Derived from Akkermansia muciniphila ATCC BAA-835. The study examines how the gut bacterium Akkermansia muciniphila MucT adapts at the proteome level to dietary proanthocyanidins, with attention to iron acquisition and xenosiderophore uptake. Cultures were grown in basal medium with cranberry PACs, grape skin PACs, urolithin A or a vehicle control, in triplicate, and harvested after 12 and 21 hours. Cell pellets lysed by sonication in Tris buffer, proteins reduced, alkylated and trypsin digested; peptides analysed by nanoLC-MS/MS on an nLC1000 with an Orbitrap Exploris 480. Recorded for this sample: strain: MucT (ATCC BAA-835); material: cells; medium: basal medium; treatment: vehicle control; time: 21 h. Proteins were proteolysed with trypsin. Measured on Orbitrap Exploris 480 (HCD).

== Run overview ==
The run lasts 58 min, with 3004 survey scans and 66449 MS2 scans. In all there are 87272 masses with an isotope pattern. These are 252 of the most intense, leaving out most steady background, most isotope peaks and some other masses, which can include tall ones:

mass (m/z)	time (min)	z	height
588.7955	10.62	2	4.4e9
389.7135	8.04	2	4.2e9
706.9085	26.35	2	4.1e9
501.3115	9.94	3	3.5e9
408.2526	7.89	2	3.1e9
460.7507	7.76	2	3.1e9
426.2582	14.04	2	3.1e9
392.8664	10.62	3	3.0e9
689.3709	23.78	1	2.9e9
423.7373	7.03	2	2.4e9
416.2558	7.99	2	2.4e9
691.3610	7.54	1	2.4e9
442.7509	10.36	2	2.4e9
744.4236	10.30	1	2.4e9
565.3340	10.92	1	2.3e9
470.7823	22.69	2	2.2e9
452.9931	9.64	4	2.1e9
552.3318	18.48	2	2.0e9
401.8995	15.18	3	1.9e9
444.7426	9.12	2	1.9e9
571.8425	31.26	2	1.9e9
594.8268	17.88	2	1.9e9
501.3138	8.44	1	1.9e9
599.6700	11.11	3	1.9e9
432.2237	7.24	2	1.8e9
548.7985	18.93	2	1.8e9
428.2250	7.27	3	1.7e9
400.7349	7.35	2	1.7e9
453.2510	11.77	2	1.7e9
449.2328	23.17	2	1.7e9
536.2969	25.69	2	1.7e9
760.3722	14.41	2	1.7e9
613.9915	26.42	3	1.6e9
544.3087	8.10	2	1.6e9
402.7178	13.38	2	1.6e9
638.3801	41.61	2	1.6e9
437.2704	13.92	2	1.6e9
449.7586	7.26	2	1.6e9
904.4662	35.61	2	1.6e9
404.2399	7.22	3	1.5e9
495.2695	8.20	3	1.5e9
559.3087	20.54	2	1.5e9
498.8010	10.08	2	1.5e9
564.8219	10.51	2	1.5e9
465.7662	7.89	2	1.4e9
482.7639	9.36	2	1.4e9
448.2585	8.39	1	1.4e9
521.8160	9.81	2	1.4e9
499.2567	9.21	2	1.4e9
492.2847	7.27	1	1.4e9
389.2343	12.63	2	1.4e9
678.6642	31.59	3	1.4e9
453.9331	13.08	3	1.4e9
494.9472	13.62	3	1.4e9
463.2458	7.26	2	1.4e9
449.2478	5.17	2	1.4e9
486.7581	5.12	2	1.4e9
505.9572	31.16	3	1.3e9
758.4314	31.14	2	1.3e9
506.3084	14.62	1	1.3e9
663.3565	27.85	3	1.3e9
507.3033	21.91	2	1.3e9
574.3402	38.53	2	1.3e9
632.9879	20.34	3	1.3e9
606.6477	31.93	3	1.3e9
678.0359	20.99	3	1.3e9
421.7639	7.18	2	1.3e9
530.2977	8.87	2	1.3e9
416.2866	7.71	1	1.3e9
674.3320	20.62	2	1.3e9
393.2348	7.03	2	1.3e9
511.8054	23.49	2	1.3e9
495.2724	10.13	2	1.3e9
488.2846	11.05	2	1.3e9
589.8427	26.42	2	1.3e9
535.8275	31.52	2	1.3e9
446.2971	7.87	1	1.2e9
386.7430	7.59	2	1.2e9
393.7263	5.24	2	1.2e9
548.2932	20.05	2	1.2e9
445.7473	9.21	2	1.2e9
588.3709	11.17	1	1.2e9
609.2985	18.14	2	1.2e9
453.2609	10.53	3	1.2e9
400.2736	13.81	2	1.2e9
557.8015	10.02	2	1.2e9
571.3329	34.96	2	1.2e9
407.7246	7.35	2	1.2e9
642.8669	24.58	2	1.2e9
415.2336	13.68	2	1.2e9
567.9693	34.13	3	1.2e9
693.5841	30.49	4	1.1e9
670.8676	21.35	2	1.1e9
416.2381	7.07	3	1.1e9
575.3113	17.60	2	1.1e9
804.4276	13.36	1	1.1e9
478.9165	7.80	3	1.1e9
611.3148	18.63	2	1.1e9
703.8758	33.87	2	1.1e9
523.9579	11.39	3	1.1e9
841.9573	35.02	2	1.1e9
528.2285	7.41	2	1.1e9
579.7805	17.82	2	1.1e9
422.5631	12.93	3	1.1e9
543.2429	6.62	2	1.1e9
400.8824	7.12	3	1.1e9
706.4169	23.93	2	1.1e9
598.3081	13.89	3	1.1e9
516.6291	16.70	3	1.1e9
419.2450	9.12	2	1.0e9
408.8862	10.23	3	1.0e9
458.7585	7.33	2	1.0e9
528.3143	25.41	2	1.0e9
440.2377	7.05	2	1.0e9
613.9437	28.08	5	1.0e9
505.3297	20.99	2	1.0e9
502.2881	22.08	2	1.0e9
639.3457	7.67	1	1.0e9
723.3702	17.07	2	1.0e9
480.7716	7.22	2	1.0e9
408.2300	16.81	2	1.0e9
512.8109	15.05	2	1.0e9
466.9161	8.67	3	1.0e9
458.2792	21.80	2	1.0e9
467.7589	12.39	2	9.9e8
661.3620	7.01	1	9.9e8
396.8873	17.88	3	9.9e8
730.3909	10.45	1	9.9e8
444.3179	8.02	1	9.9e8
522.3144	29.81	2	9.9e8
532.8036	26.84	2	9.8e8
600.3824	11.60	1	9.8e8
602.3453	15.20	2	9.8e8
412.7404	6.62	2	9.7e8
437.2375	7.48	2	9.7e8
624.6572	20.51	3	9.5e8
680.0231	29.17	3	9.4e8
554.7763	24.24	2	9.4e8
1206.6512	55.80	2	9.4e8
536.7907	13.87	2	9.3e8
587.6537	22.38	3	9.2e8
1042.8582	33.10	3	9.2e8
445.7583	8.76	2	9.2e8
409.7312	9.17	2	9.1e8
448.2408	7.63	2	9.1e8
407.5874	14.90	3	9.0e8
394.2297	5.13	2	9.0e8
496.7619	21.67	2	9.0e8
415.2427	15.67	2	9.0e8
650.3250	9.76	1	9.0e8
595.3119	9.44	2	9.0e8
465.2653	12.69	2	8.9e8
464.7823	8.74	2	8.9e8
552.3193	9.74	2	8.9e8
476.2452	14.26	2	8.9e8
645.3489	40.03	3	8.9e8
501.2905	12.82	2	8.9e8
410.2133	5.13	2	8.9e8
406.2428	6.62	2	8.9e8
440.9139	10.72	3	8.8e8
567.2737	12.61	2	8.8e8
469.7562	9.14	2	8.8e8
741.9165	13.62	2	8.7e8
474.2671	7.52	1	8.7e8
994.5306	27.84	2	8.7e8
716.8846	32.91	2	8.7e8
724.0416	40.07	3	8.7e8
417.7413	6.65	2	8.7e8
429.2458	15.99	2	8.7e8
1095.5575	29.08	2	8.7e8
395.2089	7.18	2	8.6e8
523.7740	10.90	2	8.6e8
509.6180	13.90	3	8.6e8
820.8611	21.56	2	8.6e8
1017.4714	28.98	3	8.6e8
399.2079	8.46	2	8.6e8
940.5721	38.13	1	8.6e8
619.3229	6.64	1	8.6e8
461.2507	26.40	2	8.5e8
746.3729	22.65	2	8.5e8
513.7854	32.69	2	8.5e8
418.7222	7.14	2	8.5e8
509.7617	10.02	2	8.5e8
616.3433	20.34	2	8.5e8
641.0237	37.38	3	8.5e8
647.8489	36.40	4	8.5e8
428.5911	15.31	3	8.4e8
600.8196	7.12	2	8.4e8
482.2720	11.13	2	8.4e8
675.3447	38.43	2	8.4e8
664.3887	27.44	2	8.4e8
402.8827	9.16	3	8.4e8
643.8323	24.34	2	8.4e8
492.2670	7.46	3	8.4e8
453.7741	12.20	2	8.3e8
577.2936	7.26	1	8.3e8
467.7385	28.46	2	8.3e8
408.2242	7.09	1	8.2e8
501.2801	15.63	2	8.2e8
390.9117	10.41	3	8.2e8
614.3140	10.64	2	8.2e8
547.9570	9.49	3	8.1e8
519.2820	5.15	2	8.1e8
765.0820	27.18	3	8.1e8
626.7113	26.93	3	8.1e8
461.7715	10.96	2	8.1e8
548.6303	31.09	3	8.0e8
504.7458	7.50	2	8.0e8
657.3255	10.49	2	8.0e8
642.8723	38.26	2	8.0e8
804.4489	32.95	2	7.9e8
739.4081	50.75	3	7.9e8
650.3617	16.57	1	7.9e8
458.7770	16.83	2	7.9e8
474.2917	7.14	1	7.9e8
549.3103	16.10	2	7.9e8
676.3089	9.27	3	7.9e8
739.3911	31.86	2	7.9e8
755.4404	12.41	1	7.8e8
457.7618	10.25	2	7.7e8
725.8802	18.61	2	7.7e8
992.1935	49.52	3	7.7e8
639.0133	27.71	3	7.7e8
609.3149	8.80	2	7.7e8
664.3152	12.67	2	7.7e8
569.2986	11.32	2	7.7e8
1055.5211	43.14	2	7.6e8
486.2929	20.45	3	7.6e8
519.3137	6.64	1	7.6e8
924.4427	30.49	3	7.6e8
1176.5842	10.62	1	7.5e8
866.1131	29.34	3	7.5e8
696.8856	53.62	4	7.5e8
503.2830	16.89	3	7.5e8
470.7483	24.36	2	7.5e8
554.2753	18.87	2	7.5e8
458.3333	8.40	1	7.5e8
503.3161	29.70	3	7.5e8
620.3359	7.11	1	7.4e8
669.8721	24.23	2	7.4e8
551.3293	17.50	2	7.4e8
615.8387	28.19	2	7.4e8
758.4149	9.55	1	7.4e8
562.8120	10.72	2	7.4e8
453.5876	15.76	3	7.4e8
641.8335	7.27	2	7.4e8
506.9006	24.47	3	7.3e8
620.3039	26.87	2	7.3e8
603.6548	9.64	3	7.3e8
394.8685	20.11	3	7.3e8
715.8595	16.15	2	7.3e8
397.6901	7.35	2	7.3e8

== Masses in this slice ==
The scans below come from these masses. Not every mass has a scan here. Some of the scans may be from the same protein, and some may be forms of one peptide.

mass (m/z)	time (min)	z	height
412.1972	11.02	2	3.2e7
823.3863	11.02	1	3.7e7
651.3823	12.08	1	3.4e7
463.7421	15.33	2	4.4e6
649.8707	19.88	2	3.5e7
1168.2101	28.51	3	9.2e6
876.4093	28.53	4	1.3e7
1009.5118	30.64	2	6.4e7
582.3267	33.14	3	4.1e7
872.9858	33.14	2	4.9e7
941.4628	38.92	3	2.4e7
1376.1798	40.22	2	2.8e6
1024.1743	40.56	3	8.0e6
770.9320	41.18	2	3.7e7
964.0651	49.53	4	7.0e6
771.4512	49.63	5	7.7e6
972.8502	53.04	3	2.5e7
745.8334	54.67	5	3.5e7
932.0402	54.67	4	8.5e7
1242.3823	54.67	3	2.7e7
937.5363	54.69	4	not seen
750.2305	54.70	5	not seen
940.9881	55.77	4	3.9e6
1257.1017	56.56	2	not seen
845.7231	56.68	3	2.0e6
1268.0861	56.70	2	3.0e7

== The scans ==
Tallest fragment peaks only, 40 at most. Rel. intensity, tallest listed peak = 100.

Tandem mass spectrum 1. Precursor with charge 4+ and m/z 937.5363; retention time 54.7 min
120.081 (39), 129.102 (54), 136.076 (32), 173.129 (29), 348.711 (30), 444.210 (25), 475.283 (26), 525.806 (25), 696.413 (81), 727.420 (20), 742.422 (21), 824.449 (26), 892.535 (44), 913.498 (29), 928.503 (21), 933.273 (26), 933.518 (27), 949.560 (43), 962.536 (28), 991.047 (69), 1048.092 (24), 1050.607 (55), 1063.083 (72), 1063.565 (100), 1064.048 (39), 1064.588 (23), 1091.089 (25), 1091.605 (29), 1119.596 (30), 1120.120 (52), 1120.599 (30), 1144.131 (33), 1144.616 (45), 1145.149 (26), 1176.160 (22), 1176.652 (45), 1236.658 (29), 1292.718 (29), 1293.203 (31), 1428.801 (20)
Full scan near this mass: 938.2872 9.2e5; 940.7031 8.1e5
Interpreted peaks:
173.129 a2
348.711 y6++
444.210 b4
475.283 y9++
525.806 y10++
696.413 y6
727.420 b13++
824.449 b23+++
892.535 y8
928.503 b8
933.273 prec-NH3++++
933.518 b26+++
949.560 y9
962.536 y18++
991.047 y19++
1050.607 y10
1144.131 b21++
1176.160 y23++
1176.652 y23++ isotope
1292.718 b24++
ID: SLNEIKDKLLELGLSLGVQVDPSLLTGPVPQAKPR plus a sodium ion in place of a proton (+21.982 Da), site not determined (prob. 40%) or none of these (prob. 60%)
Protein: DNA-directed RNA polymerase subunit alpha (rpoA, B2UL53), if the peptide is right

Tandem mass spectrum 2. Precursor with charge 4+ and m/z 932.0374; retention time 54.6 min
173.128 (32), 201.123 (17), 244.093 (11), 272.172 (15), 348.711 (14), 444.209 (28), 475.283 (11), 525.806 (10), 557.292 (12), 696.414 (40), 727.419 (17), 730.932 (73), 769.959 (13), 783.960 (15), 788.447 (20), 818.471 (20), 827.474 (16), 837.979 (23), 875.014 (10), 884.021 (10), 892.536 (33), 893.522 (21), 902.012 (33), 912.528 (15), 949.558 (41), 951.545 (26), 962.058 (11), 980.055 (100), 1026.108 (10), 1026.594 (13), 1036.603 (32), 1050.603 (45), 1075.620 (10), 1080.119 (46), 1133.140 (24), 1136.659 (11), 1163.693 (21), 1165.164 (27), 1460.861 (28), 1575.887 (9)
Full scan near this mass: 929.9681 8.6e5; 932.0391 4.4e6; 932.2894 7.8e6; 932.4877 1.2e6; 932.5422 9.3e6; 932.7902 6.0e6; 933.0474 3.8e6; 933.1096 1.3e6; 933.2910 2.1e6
Interpreted peaks:
173.128 a2
201.123 b2
244.093 internal NE
272.172 y2
348.711 y6++
444.209 b4
475.283 y9++
525.806 y10++
557.292 b5
696.414 y6
727.419 b13++
730.932 y14++
783.960 b14++
788.447 y15++
818.471 b15-H2O++
827.474 b15++
837.979 y16++
875.014 b16-H2O++
884.021 b16++
892.536 y8
902.012 y17++
912.528 b17++
949.558 y9
951.545 y18++
962.058 b18++
980.055 y19++
1036.603 y20++
1050.603 y10
1075.620 b20++
1080.119 y21++
1133.140 b21++
1136.659 y22++
1163.693 y11
1165.164 y23++
1460.861 y14
1575.887 y15
ID: SLNEIKDKLLELGLSLGVQVDPSLLTGPVPQAKPR (prob. 99%)
Protein: DNA-directed RNA polymerase subunit alpha (rpoA, B2UL53)

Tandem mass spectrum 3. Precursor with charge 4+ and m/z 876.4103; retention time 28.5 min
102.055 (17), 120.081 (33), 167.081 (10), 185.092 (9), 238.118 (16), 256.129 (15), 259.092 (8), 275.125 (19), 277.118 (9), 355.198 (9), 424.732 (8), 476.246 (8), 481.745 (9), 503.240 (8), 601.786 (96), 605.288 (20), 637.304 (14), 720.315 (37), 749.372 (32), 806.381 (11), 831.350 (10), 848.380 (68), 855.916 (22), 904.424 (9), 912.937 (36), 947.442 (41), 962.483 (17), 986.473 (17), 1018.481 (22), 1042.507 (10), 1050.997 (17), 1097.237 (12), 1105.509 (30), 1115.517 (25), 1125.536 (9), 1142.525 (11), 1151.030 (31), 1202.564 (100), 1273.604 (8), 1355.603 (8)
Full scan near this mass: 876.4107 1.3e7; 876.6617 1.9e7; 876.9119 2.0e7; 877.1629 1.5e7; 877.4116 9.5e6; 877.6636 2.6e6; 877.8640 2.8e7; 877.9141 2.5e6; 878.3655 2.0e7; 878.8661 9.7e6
Interpreted peaks:
102.055 immonium E
120.081 immonium F
167.081 internal PS-H2O
185.092 internal PS
238.118 internal APS-H2O
256.129 internal APS
259.092 internal EE
275.125 b2
277.118 internal FE
355.198 internal PSAV
476.246 y4
481.745 b8++
503.240 b4
601.786 y11++
605.288 y5
637.304 y12++
720.315 y6
749.372 b6
806.381 b13++
831.350 y7-NH3
848.380 y7
855.916 b14++
904.424 b15-NH3++
912.937 b15++
947.442 y8
962.483 b8
986.473 b16++
1018.481 y9
1050.997 b17++
1105.509 y10
1115.517 b18++
1142.525 b19-NH3++
1151.030 b19++
1202.564 y11
1273.604 y12
1355.603 b11
ID: HHLDVFVNYDDKQVNFEEAPSAVQDEETAR (prob. 99%)
Protein: DNA-directed RNA polymerase subunit alpha (rpoA, B2UL53)

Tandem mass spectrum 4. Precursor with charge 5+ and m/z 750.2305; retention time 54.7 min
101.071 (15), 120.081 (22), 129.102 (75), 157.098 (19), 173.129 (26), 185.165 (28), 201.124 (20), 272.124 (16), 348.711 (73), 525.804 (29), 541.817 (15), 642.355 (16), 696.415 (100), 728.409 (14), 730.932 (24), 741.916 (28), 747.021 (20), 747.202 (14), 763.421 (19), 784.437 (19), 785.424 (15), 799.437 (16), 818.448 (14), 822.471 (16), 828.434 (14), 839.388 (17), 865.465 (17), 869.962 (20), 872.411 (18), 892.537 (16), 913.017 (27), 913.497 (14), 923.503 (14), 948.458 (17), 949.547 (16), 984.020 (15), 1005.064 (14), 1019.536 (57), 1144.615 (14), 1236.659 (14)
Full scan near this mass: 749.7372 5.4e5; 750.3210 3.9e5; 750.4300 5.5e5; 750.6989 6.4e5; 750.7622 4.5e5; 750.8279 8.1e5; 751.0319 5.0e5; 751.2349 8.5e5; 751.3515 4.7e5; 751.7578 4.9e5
Interpreted peaks:
101.071 immonium Q
173.129 a2
201.124 b2
348.711 y6++
525.804 y10++
642.355 b11++
696.415 y6
730.932 y14++
784.437 y23+++
799.437 y15++
892.537 y8
913.017 y17++
949.547 y9
ID: SLNEIKDKLLELGLSLGVQVDPSLLTGPVPQAKPR with a sodium ion in place of a proton (+21.982 Da) (unlocalised) (prob. 40%) or none of these (prob. 60%)
Protein: DNA-directed RNA polymerase subunit alpha (rpoA, B2UL53), if the peptide is right

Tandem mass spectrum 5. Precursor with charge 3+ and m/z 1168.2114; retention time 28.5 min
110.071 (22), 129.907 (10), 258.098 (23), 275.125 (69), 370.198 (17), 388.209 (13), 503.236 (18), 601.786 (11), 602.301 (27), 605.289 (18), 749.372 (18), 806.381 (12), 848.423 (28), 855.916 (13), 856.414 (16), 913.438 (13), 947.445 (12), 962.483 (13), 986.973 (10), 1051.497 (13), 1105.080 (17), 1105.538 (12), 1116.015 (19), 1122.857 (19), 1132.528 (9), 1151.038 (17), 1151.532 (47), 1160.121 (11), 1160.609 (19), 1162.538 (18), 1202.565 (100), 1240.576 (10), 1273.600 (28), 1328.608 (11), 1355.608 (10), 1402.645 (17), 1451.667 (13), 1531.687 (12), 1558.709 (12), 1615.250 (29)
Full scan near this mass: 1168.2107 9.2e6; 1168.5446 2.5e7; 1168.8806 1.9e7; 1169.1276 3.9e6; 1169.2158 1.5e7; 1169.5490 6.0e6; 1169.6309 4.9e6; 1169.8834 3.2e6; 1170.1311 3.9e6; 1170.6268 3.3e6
The same neutral mass as scan 3, at another charge and at about the same time. The peaks in common include scan 3's b13++, b14++, b19++, y5, y8, y11, y11++ and y12.
Interpreted peaks:
110.071 immonium H
275.125 b2
370.198 b3-H2O
388.209 b3
503.236 b4
601.786 y11++
602.301 b5
605.289 y5
749.372 b6
806.381 b13++
855.916 b14++
856.414 b14++ isotope
947.445 y8
962.483 b8
1151.038 b19++
1162.538 prec-NH3+++
1202.565 y11
1240.576 b10
1273.600 y12
1355.608 b11
1402.645 y13
1531.687 y14
ID: HHLDVFVNYDDKQVNFEEAPSAVQDEETAR (prob. 99%)
Protein: DNA-directed RNA polymerase subunit alpha (rpoA, B2UL53)

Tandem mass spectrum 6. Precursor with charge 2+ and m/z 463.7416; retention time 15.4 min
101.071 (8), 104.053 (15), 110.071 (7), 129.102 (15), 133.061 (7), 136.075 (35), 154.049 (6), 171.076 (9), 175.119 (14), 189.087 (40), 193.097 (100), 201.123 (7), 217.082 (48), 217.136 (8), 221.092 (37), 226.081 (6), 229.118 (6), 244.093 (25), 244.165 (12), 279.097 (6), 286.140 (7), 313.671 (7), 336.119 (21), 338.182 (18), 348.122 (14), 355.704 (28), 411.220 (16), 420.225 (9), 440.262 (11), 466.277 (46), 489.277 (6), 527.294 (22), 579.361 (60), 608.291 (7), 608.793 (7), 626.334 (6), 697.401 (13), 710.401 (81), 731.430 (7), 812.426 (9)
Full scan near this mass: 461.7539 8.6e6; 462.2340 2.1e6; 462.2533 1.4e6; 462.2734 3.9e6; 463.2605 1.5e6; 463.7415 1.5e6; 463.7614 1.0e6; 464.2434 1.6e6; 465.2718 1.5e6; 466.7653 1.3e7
Interpreted peaks:
104.053 immonium M
136.075 immonium Y
175.119 y1
189.087 a2
217.082 b2
338.182 y2
348.122 b3
355.704 y5++
411.220 y6-H2O++
420.225 y6++
466.277 y3
579.361 y4
710.401 y5
ID: SEMLKYR (prob. 99%)
Protein: DNA-directed RNA polymerase subunit alpha (rpoA, B2UL53)

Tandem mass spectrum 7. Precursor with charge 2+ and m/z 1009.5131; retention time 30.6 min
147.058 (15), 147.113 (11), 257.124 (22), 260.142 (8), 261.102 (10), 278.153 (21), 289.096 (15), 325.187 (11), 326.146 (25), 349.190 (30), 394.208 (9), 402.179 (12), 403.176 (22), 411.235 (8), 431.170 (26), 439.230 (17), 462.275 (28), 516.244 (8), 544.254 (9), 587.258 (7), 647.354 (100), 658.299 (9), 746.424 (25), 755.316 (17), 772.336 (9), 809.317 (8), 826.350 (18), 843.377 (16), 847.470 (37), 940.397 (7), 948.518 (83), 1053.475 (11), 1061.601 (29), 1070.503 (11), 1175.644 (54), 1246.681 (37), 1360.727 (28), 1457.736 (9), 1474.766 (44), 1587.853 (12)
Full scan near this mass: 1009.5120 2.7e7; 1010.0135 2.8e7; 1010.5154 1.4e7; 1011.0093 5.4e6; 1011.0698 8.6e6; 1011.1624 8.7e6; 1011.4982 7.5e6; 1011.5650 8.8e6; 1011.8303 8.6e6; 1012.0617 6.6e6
Interpreted peaks:
147.113 y1
257.124 b3
260.142 y2-H2O
261.102 internal NC(+71.04)-CO
278.153 y2
289.096 internal NC(+71.04)
349.190 y3
402.179 internal NC(+71.04)L
403.176 a4
431.170 b4
462.275 y4
544.254 b5
647.354 y6
658.299 b6
746.424 y7
755.316 b7-NH3
772.336 b7
826.350 b8-NH3
843.377 b8
847.470 y8
940.397 b9-NH3
948.518 y9
1053.475 b10-NH3
1061.601 y10
1070.503 b10
1175.644 y11
1246.681 y12
1360.727 y13
1457.736 y14-NH3
1474.766 y14
1587.853 y15
ID: AANC(+71.04)LNNANITTVGQLAMK (prob. 90%)
Protein: DNA-directed RNA polymerase subunit alpha (rpoA, B2UL53)

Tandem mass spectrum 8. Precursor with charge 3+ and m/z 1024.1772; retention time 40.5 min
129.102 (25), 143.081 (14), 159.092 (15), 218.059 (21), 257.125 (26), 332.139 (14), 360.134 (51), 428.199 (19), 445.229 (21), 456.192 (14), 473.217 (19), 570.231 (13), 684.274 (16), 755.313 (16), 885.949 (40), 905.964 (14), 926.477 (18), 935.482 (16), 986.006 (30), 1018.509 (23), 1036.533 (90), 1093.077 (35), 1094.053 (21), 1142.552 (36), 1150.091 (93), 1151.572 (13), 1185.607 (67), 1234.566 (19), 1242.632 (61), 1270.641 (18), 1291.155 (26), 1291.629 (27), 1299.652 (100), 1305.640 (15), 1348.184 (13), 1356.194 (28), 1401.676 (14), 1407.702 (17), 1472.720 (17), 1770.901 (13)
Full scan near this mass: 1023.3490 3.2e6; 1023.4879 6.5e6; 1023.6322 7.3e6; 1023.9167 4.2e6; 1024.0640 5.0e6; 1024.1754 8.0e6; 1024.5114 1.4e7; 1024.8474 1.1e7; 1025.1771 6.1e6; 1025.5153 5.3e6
Interpreted peaks:
143.081 b2
218.059 internal NC
257.125 b3
332.139 a4
360.134 b4
456.192 b5-NH3
473.217 b5
570.231 b6-NH3
684.274 b7-NH3
755.313 b8-NH3
885.949 y15++
926.477 y7
935.482 y16++
986.006 y17++
1018.509 prec-NH3+++
1036.533 y18++
1093.077 y19++
1142.552 y9
1150.091 y20++
1185.607 y21++
1242.632 y22++
1270.641 y10
1299.652 y23++
1356.194 y24++
1401.676 y11
1407.702 y25++
1472.720 y12
1770.901 y15
ID: AANCLNNANITTVGQLAMKSESEMLKYR (prob. 99%)
Protein: DNA-directed RNA polymerase subunit alpha (rpoA, B2UL53)

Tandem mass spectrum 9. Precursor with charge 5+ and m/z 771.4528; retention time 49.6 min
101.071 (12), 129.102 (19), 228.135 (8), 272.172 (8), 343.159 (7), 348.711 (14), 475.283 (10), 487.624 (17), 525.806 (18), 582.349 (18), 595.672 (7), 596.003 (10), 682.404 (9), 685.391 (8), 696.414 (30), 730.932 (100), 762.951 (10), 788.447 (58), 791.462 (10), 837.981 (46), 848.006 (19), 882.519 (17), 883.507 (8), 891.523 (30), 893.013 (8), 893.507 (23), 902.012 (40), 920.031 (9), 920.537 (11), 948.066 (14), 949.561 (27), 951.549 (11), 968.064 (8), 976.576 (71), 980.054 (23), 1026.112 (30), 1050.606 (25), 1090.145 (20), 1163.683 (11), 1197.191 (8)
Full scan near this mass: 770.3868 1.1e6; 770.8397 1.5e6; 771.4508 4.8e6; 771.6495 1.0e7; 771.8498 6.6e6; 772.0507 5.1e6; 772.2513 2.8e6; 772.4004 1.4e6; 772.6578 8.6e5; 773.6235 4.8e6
Compared with scan 2, the neutral mass is about 128.11 Da heavier. The peaks in common include scan 2's y10++, y11, y14++, y15++, y16++, y17++, y18++ and y19++. Moved by the same mass, divided by the ion's charge: that scan's b5 to 685.391 (b6 here), b13++ to 791.462 (b14++ here), b14++ to 848.006 (b15++ here), b15++ to 891.523 (b16++ here), b16++ to 948.066 (b17++ here).
Interpreted peaks:
101.071 immonium Q
228.135 internal LN
272.172 y2
343.159 internal QVD
348.711 y6++
475.283 y9++
487.624 y14+++
525.806 y10++
582.349 y11++
682.404 y13++
685.391 b6
696.414 y6
730.932 y14++
762.951 b13++
788.447 y15++
791.462 b14++
837.981 y16++
848.006 b15++
882.519 b16-H2O++
891.523 b16++
893.013 y17-H2O++
902.012 y17++
948.066 b17++
949.561 y9
951.549 y18++
968.064 b18-NH3++
976.576 b18++
980.054 y19++
1026.112 b19++
1050.606 y10
1090.145 b20++
1163.683 y11
1197.191 b22++
ID: KSLNEIKDKLLELGLSLGVQVDPSLLTGPVPQAKPR (prob. 90%)
Protein: DNA-directed RNA polymerase subunit alpha (rpoA, B2UL53)

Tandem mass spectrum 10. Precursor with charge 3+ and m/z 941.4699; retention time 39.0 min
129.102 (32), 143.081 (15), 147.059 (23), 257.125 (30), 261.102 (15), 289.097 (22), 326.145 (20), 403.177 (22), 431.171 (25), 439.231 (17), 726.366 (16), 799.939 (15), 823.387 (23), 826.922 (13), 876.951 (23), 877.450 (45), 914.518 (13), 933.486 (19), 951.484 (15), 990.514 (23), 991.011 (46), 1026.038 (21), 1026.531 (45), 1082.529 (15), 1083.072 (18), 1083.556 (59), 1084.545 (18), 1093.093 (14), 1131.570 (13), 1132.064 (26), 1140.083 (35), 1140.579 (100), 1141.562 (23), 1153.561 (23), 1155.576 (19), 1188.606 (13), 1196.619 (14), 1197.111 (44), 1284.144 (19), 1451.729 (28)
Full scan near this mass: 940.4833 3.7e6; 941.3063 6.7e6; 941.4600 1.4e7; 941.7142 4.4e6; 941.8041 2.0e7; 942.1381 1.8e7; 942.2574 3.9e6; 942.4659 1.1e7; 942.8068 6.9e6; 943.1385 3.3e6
Against scan 7, this peptide measures about 804.38 Da heavier. Recurring here: that scan's b3 and b4. Shifted by that mass: scan 7's y1 to 951.484 (y8 here), y2 to 1082.529 (y9 here), y3 to 1153.561 (y10 here), y6 to 1451.729 (y13 here).
Interpreted peaks:
129.102 y1-H2O
143.081 b2
257.125 b3
403.177 a4
431.171 b4
726.366 y13++
823.387 y7
876.951 y16++
877.450 y16++ isotope
933.486 y17++
951.484 y8
990.514 y18++
991.011 y18++ isotope
1026.038 y19++
1026.531 y19++ isotope
1082.529 y9
1131.570 y21-NH3++
1132.064 y21-NH3++ isotope
1140.083 y21++
1153.561 y10
1196.619 y22++
1451.729 y13
ID: AANC(+71.04)LNNANITTVGQLAMKSESEMLK (prob. 90%)
Protein: DNA-directed RNA polymerase subunit alpha (rpoA, B2UL53)

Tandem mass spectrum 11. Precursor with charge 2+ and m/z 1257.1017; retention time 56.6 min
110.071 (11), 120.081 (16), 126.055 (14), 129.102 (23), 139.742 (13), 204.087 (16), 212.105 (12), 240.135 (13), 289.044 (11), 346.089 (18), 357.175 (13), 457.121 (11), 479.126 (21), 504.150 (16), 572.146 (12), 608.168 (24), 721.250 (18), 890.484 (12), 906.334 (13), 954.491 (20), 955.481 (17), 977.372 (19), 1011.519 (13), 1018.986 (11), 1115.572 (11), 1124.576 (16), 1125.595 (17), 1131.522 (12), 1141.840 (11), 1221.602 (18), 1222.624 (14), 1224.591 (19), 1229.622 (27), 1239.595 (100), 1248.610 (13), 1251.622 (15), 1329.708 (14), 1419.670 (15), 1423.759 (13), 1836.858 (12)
Interpreted peaks:
346.089 y3-H2O
357.175 internal NIE
479.126 y4
608.168 y5
721.250 y6
906.334 y8
954.491 b9
977.372 y9
1011.519 b10
1124.576 b11
1423.759 b14
ID: LGLEEESPVGLADLIAANIEDDDD (prob. 90%)
Protein: DNA-directed RNA polymerase subunit alpha (rpoA, B2UL53)

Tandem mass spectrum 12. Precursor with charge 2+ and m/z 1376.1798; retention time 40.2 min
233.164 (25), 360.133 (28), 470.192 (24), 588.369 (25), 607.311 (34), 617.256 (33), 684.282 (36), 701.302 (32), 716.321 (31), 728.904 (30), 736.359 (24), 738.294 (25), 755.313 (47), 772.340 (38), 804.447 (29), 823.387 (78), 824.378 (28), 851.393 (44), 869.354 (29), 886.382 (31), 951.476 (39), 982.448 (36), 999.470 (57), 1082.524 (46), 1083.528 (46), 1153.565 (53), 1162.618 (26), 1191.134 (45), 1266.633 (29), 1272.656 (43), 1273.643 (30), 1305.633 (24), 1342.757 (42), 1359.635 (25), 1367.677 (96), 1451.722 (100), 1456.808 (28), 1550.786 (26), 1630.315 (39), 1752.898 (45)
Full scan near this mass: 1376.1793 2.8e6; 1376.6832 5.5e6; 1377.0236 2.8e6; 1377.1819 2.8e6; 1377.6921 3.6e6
Compared with scan 10, the neutral mass is about 71.04 Da lighter. The peaks in common include that scan's y7, y8, y9, y10 and y13. Moved by the same mass: scan 10's b4 to 360.133.
Interpreted peaks:
360.133 b4
607.311 y5
684.282 b7-NH3
701.302 b7
736.359 y6
755.313 b8-NH3
772.340 b8
823.387 y7
869.354 b9-NH3
886.382 b9
951.476 y8
982.448 b10-NH3
999.470 b10
1082.524 y9
1083.528 y9 isotope
1153.565 y10
1266.633 y11
1367.677 prec-NH3++
1451.722 y13
1550.786 y14
1752.898 y16
ID: AANCLNNANITTVGQLAMKSESEMLK (prob. 99%)
Protein: DNA-directed RNA polymerase subunit alpha (rpoA, B2UL53)

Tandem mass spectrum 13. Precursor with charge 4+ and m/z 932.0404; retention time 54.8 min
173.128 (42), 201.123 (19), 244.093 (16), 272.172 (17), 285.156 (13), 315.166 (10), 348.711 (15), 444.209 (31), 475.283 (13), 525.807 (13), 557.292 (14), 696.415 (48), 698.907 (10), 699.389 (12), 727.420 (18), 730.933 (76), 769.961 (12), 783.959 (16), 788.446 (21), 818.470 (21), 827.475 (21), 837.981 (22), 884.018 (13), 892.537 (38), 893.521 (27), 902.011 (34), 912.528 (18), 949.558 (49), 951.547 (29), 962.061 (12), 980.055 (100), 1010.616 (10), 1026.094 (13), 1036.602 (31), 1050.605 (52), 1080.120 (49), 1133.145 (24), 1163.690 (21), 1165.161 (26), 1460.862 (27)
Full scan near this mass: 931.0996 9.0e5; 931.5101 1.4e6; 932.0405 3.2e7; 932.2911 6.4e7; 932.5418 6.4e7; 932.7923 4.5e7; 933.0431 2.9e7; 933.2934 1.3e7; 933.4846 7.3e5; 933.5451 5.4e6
The same precursor as scan 2 and at about the same time. The peaks in common include scan 2's y15++, y16++, y17++, y18++, y19++, y20++, y21++ and y23++.
Interpreted peaks:
173.128 a2
201.123 b2
244.093 internal NE
272.172 y2
285.156 internal GVQ
315.166 b3
348.711 y6++
444.209 b4
475.283 y9++
525.807 y10++
557.292 b5
696.415 y6
698.907 b12++
727.420 b13++
730.933 y14++
783.959 b14++
788.446 y15++
818.470 b15-H2O++
827.475 b15++
837.981 y16++
884.018 b16++
892.537 y8
902.011 y17++
912.528 b17++
949.558 y9
951.547 y18++
962.061 b18++
980.055 y19++
1026.094 b19++
1036.602 y20++
1050.605 y10
1080.120 y21++
1133.145 b21++
1163.690 y11
1165.161 y23++
1460.862 y14
ID: SLNEIKDKLLELGLSLGVQVDPSLLTGPVPQAKPR (prob. 99%)
Protein: DNA-directed RNA polymerase subunit alpha (rpoA, B2UL53)

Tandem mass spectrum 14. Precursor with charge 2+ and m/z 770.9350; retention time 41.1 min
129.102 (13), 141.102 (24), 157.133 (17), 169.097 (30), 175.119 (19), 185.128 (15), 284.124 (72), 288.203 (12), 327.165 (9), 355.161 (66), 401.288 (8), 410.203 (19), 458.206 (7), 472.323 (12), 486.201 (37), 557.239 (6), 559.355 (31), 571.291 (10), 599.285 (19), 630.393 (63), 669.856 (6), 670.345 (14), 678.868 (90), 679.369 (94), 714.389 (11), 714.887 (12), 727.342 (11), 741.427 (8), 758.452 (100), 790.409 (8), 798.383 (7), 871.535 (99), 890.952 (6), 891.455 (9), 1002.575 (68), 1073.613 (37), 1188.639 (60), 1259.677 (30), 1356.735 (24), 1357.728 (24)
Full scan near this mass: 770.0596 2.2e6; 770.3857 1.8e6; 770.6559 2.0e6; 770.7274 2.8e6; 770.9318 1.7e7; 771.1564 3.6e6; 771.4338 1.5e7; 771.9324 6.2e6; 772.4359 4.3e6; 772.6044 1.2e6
Interpreted peaks:
141.102 internal AP-CO
157.133 a2
169.097 internal AP
175.119 y1
185.128 b2
284.124 internal PAD
288.203 y2
355.161 internal APAD
401.288 y3
472.323 y4
486.201 internal PADAM
559.355 y5
599.285 internal PADAML
630.393 y6
669.856 y13-H2O++
678.868 y13++
679.369 y13++ isotope
714.389 y14++
714.887 y14++ isotope
741.427 y7-NH3
758.452 y7
871.535 y8
1002.575 y9
1073.613 y10
1188.639 y11
1259.677 y12
1356.735 y13
1357.728 y13 isotope
ID: IAPADAMLQASAILR (prob. 90%)
Protein: DNA-directed RNA polymerase subunit alpha (rpoA, B2UL53)

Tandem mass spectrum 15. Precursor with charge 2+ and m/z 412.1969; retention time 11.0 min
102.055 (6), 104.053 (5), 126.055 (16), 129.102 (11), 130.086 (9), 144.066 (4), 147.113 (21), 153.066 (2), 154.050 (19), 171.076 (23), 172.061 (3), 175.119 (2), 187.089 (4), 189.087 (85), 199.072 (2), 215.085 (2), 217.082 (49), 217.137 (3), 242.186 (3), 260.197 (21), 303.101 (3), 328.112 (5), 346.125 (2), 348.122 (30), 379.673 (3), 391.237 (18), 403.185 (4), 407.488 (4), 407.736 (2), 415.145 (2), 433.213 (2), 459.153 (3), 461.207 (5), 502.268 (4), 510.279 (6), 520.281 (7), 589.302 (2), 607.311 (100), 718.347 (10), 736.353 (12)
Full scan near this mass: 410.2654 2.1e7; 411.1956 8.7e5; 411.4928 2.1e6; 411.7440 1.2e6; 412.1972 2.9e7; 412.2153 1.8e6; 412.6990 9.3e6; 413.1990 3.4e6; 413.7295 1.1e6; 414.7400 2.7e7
Interpreted peaks:
102.055 immonium E
104.053 immonium M
129.102 y1-H2O
130.086 y1-NH3
147.113 y1
189.087 a2
199.072 b2-H2O
217.082 b2
242.186 y2-H2O
260.197 y2
328.112 internal ESE-H2O
346.125 internal ESE
348.122 internal SEM
391.237 y3
415.145 b4-H2O
461.207 internal SEML
502.268 y4-H2O
520.281 y4
589.302 y5-H2O
607.311 y5
718.347 y6-H2O
736.353 y6
ID: SESEMLK (prob. 99%)
Protein: DNA-directed RNA polymerase subunit alpha (rpoA, B2UL53)

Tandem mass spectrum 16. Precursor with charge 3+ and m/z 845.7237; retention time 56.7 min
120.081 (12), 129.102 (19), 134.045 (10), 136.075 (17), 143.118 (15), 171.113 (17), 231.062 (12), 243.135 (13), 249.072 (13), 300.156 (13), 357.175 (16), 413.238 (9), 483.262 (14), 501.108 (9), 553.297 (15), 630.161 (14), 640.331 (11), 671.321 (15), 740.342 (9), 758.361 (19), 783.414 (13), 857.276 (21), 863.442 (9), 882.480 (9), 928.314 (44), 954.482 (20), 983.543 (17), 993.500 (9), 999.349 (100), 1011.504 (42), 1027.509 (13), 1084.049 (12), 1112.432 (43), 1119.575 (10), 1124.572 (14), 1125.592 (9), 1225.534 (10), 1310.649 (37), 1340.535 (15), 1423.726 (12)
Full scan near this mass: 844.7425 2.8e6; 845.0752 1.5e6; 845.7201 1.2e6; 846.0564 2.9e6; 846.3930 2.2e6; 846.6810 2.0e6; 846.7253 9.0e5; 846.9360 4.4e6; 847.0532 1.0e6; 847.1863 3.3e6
Relative to scan 11, the neutral mass is about 21.96 Da heavier. The peaks in common include scan 11's b9, b10 and b11. Shifted by that mass: scan 11's y8 to 928.314, y9 to 999.349.
Interpreted peaks:
134.045 y1
143.118 a2
171.113 b2
231.062 y2-H2O
243.135 internal LE
249.072 y2
300.156 internal GLE
357.175 internal NIE
413.238 b4
501.108 y4
553.297 internal PVGLAD
630.161 y5
671.321 b6
740.342 b7-H2O
758.361 b7
857.276 y7
928.314 y8
954.482 b9
993.500 b10-H2O
999.349 y9
1011.504 b10
1112.432 y10
1124.572 b11
1225.534 y11
1310.649 b13
1340.535 y12
1423.726 b14
ID: LGLEEESPVGLADLIAANIEDDDD and a sodium ion in place of a proton (+21.982 Da), position not fixed by the fragments (prob. 90%)
Protein: DNA-directed RNA polymerase subunit alpha (rpoA, B2UL53)

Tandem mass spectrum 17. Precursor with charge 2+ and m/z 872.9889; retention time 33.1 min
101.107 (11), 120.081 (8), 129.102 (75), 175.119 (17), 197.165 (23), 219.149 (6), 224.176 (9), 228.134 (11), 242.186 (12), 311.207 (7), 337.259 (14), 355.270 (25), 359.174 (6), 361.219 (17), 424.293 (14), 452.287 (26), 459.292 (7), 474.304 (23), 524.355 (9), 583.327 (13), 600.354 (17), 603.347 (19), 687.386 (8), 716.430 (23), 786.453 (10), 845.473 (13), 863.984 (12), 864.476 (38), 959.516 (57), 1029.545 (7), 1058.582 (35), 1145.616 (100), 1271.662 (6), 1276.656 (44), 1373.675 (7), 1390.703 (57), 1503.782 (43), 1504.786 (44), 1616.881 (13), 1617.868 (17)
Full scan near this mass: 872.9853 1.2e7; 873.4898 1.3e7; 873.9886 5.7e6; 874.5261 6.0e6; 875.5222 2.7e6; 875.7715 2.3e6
Interpreted peaks:
101.107 a1
175.119 y1
224.176 b2-H2O
228.134 internal LN
242.186 b2
337.259 b3-H2O
355.270 b3
359.174 internal LNM
361.219 y3
452.287 b4-NH3
474.304 y4
583.327 b5-NH3
600.354 b5
603.347 y5
687.386 b6
716.430 y6
786.453 b7
845.473 y7
863.984 prec-H2O++
864.476 prec-NH3++
959.516 y8
1029.545 b9
1058.582 y9
1145.616 y10
1271.662 b11
1276.656 y11
1373.675 y12-NH3
1390.703 y12
1503.782 y13
1504.786 y13 isotope
1616.881 y14
ID: KLLNMSVNEIELSVR (prob. 99%)
Protein: DNA-directed RNA polymerase subunit alpha (rpoA, B2UL53)

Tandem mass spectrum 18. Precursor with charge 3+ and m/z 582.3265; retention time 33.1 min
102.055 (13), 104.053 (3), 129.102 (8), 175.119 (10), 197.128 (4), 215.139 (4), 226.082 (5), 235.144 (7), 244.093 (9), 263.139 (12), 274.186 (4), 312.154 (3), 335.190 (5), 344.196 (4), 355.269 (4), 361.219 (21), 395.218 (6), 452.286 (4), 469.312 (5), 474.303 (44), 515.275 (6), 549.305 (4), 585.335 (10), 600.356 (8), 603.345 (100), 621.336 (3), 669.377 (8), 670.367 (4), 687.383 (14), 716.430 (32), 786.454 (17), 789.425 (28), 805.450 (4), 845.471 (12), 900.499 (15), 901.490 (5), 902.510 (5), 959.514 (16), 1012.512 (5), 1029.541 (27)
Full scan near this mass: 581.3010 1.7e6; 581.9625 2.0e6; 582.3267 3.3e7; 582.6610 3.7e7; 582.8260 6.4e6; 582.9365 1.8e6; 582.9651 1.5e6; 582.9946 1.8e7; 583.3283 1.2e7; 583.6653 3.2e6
The same neutral mass as scan 17, in a different charge state and at about the same time. Recurring here: scan 17's b9, y1, y3, y4, y5, y6, y7 and y8.
Interpreted peaks:
102.055 immonium E
104.053 immonium M
175.119 y1
226.082 internal NE-H2O
244.093 internal NE
274.186 y2
335.190 b6-H2O++
344.196 b6++
355.269 b3
361.219 y3
452.286 b4-NH3
469.312 b4
474.303 y4
515.275 b9++
585.335 y5-H2O
600.356 b5
603.345 y5
669.377 b6-H2O
687.383 b6
716.430 y6
786.454 b7
845.471 y7
900.499 b8
959.514 y8
1012.512 b9-NH3
1029.541 b9
ID: KLLNMSVNEIELSVR (prob. 99%)
Protein: DNA-directed RNA polymerase subunit alpha (rpoA, B2UL53)

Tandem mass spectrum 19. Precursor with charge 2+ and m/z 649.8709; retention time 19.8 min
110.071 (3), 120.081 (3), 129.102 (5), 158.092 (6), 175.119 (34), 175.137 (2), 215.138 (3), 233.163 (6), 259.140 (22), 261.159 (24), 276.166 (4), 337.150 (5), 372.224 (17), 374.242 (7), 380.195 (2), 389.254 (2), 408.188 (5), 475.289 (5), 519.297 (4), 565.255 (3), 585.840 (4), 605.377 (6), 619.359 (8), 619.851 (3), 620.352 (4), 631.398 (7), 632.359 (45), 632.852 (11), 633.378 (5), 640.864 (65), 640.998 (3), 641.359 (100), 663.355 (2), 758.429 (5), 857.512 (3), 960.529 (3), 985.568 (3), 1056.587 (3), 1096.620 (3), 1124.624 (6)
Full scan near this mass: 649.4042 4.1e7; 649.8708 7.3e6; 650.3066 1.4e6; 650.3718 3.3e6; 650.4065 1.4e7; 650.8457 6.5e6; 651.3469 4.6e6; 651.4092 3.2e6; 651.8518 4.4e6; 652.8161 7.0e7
Interpreted peaks: nothing assigned
ID: none found

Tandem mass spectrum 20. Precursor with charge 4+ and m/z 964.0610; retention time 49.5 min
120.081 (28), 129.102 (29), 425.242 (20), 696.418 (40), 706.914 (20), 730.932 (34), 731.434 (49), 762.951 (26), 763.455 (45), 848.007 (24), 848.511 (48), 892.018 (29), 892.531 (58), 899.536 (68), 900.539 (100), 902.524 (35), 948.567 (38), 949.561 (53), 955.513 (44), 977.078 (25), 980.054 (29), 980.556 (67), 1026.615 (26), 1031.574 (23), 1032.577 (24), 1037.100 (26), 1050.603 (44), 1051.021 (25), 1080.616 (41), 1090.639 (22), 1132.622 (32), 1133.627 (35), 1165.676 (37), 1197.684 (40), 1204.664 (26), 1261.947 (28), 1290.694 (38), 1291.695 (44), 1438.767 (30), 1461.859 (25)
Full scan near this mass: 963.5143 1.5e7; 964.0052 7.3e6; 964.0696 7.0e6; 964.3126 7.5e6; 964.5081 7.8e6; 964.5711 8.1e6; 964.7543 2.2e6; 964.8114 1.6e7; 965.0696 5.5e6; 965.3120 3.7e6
Same neutral mass as scan 9, in a different charge state and at about the same time. The peaks in common include scan 9's b13++, b15++, y6, y9, y10, y14++ and y19++.
Interpreted peaks:
696.418 y6
730.932 y14++
731.434 y14++ isotope
762.951 b13++
763.455 b13++ isotope
848.007 b15++
848.511 b15++ isotope
892.531 y8
949.561 y9
980.054 y19++
980.556 y19++ isotope
1032.577 y10-H2O
1050.603 y10
ID: KSLNEIKDKLLELGLSLGVQVDPSLLTGPVPQAKPR (prob. 60%) or none of these (prob. 40%)
Protein: DNA-directed RNA polymerase subunit alpha (rpoA, B2UL53), if the peptide is right

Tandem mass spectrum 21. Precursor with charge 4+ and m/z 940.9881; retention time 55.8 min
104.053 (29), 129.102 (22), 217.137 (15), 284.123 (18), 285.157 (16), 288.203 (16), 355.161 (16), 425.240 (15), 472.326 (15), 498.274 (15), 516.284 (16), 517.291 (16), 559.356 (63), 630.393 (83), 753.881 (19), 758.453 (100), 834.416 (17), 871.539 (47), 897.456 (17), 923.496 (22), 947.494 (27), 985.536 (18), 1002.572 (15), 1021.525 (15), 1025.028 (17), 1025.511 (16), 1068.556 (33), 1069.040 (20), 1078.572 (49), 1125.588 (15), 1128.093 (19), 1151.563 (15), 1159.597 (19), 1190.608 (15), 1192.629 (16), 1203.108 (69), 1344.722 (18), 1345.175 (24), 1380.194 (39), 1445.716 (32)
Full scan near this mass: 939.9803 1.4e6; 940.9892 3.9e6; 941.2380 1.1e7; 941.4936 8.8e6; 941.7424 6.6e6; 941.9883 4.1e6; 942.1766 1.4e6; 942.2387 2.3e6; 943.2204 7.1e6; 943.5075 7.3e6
Relative to scan 14, the neutral mass is about 2220.07 Da heavier. The peaks in common include scan 14's y2, y4, y5, y6, y7, y8 and y9.
Interpreted peaks:
104.053 immonium M
129.102 a2
284.123 internal PAD
285.157 b3
288.203 y2
355.161 internal APAD
472.326 y4
559.356 y5
630.393 y6
753.881 b13++
758.453 y7
871.539 y8
985.536 y19++
1002.572 y9
1078.572 y20++
1128.093 y21++
1159.597 y31+++
1192.629 y22++
1203.108 b21++
1380.194 b25++
1445.716 b26++
ID: VGQMTDYDKLILEVWTDGRIAPADAMLQASAILR (prob. 90%)
Protein: DNA-directed RNA polymerase subunit alpha (rpoA, B2UL53)

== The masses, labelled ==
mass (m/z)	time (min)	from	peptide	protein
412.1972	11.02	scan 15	SESEMLK	rpoA
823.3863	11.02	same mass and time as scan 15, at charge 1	SESEMLK	rpoA
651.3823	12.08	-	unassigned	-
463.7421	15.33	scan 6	SEMLKYR	rpoA
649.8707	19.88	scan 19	unassigned	-
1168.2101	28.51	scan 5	HHLDVFVNYDDKQVNFEEAPSAVQDEETAR	rpoA
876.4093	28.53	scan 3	HHLDVFVNYDDKQVNFEEAPSAVQDEETAR	rpoA
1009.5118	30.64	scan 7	AANC(+71.04)LNNANITTVGQLAMK	rpoA
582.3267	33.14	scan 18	KLLNMSVNEIELSVR	rpoA
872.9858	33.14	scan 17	KLLNMSVNEIELSVR	rpoA
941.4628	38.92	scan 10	AANC(+71.04)LNNANITTVGQLAMKSESEMLK	rpoA
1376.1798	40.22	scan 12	AANCLNNANITTVGQLAMKSESEMLK	rpoA
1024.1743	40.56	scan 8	AANCLNNANITTVGQLAMKSESEMLKYR	rpoA
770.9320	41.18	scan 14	IAPADAMLQASAILR	rpoA
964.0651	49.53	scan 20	KSLNEIKDKLLELGLSLGVQVDPSLLTGPVPQAKPR (uncertain)	rpoA, if the peptide is right
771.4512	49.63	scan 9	KSLNEIKDKLLELGLSLGVQVDPSLLTGPVPQAKPR	rpoA
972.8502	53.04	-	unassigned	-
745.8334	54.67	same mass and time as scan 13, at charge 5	SLNEIKDKLLELGLSLGVQVDPSLLTGPVPQAKPR	rpoA
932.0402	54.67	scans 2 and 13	SLNEIKDKLLELGLSLGVQVDPSLLTGPVPQAKPR	rpoA
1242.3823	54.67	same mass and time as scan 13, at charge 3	SLNEIKDKLLELGLSLGVQVDPSLLTGPVPQAKPR	rpoA
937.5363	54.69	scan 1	SLNEIKDKLLELGLSLGVQVDPSLLTGPVPQAKPR plus a sodium ion in place of a proton (+21.982 Da), site not determined (only a guess)	rpoA, if the peptide is right
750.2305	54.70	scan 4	SLNEIKDKLLELGLSLGVQVDPSLLTGPVPQAKPR + a sodium ion in place of a proton (+21.982 Da) (site open) (only a guess)	rpoA, if the peptide is right
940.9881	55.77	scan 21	VGQMTDYDKLILEVWTDGRIAPADAMLQASAILR	rpoA
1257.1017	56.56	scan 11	LGLEEESPVGLADLIAANIEDDDD	rpoA
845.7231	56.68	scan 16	LGLEEESPVGLADLIAANIEDDDD with a sodium ion in place of a proton (+21.982 Da) (unlocalised)	rpoA
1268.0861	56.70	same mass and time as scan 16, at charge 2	LGLEEESPVGLADLIAANIEDDDD + a sodium ion in place of a proton (+21.982 Da) (site open)	rpoA

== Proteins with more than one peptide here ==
- Scans 2, 3, 5, 6, 7, 8, 9, 10, 11, 12, 13, 14, 15, 16, 17, 18 and 21: 12 peptides of DNA-directed RNA polymerase subunit alpha (rpoA, B2UL53). These scans cover residues 202-265, 268-310 and 315-374 of its 374 residues. Scans 1, 4 and 20 may belong here too.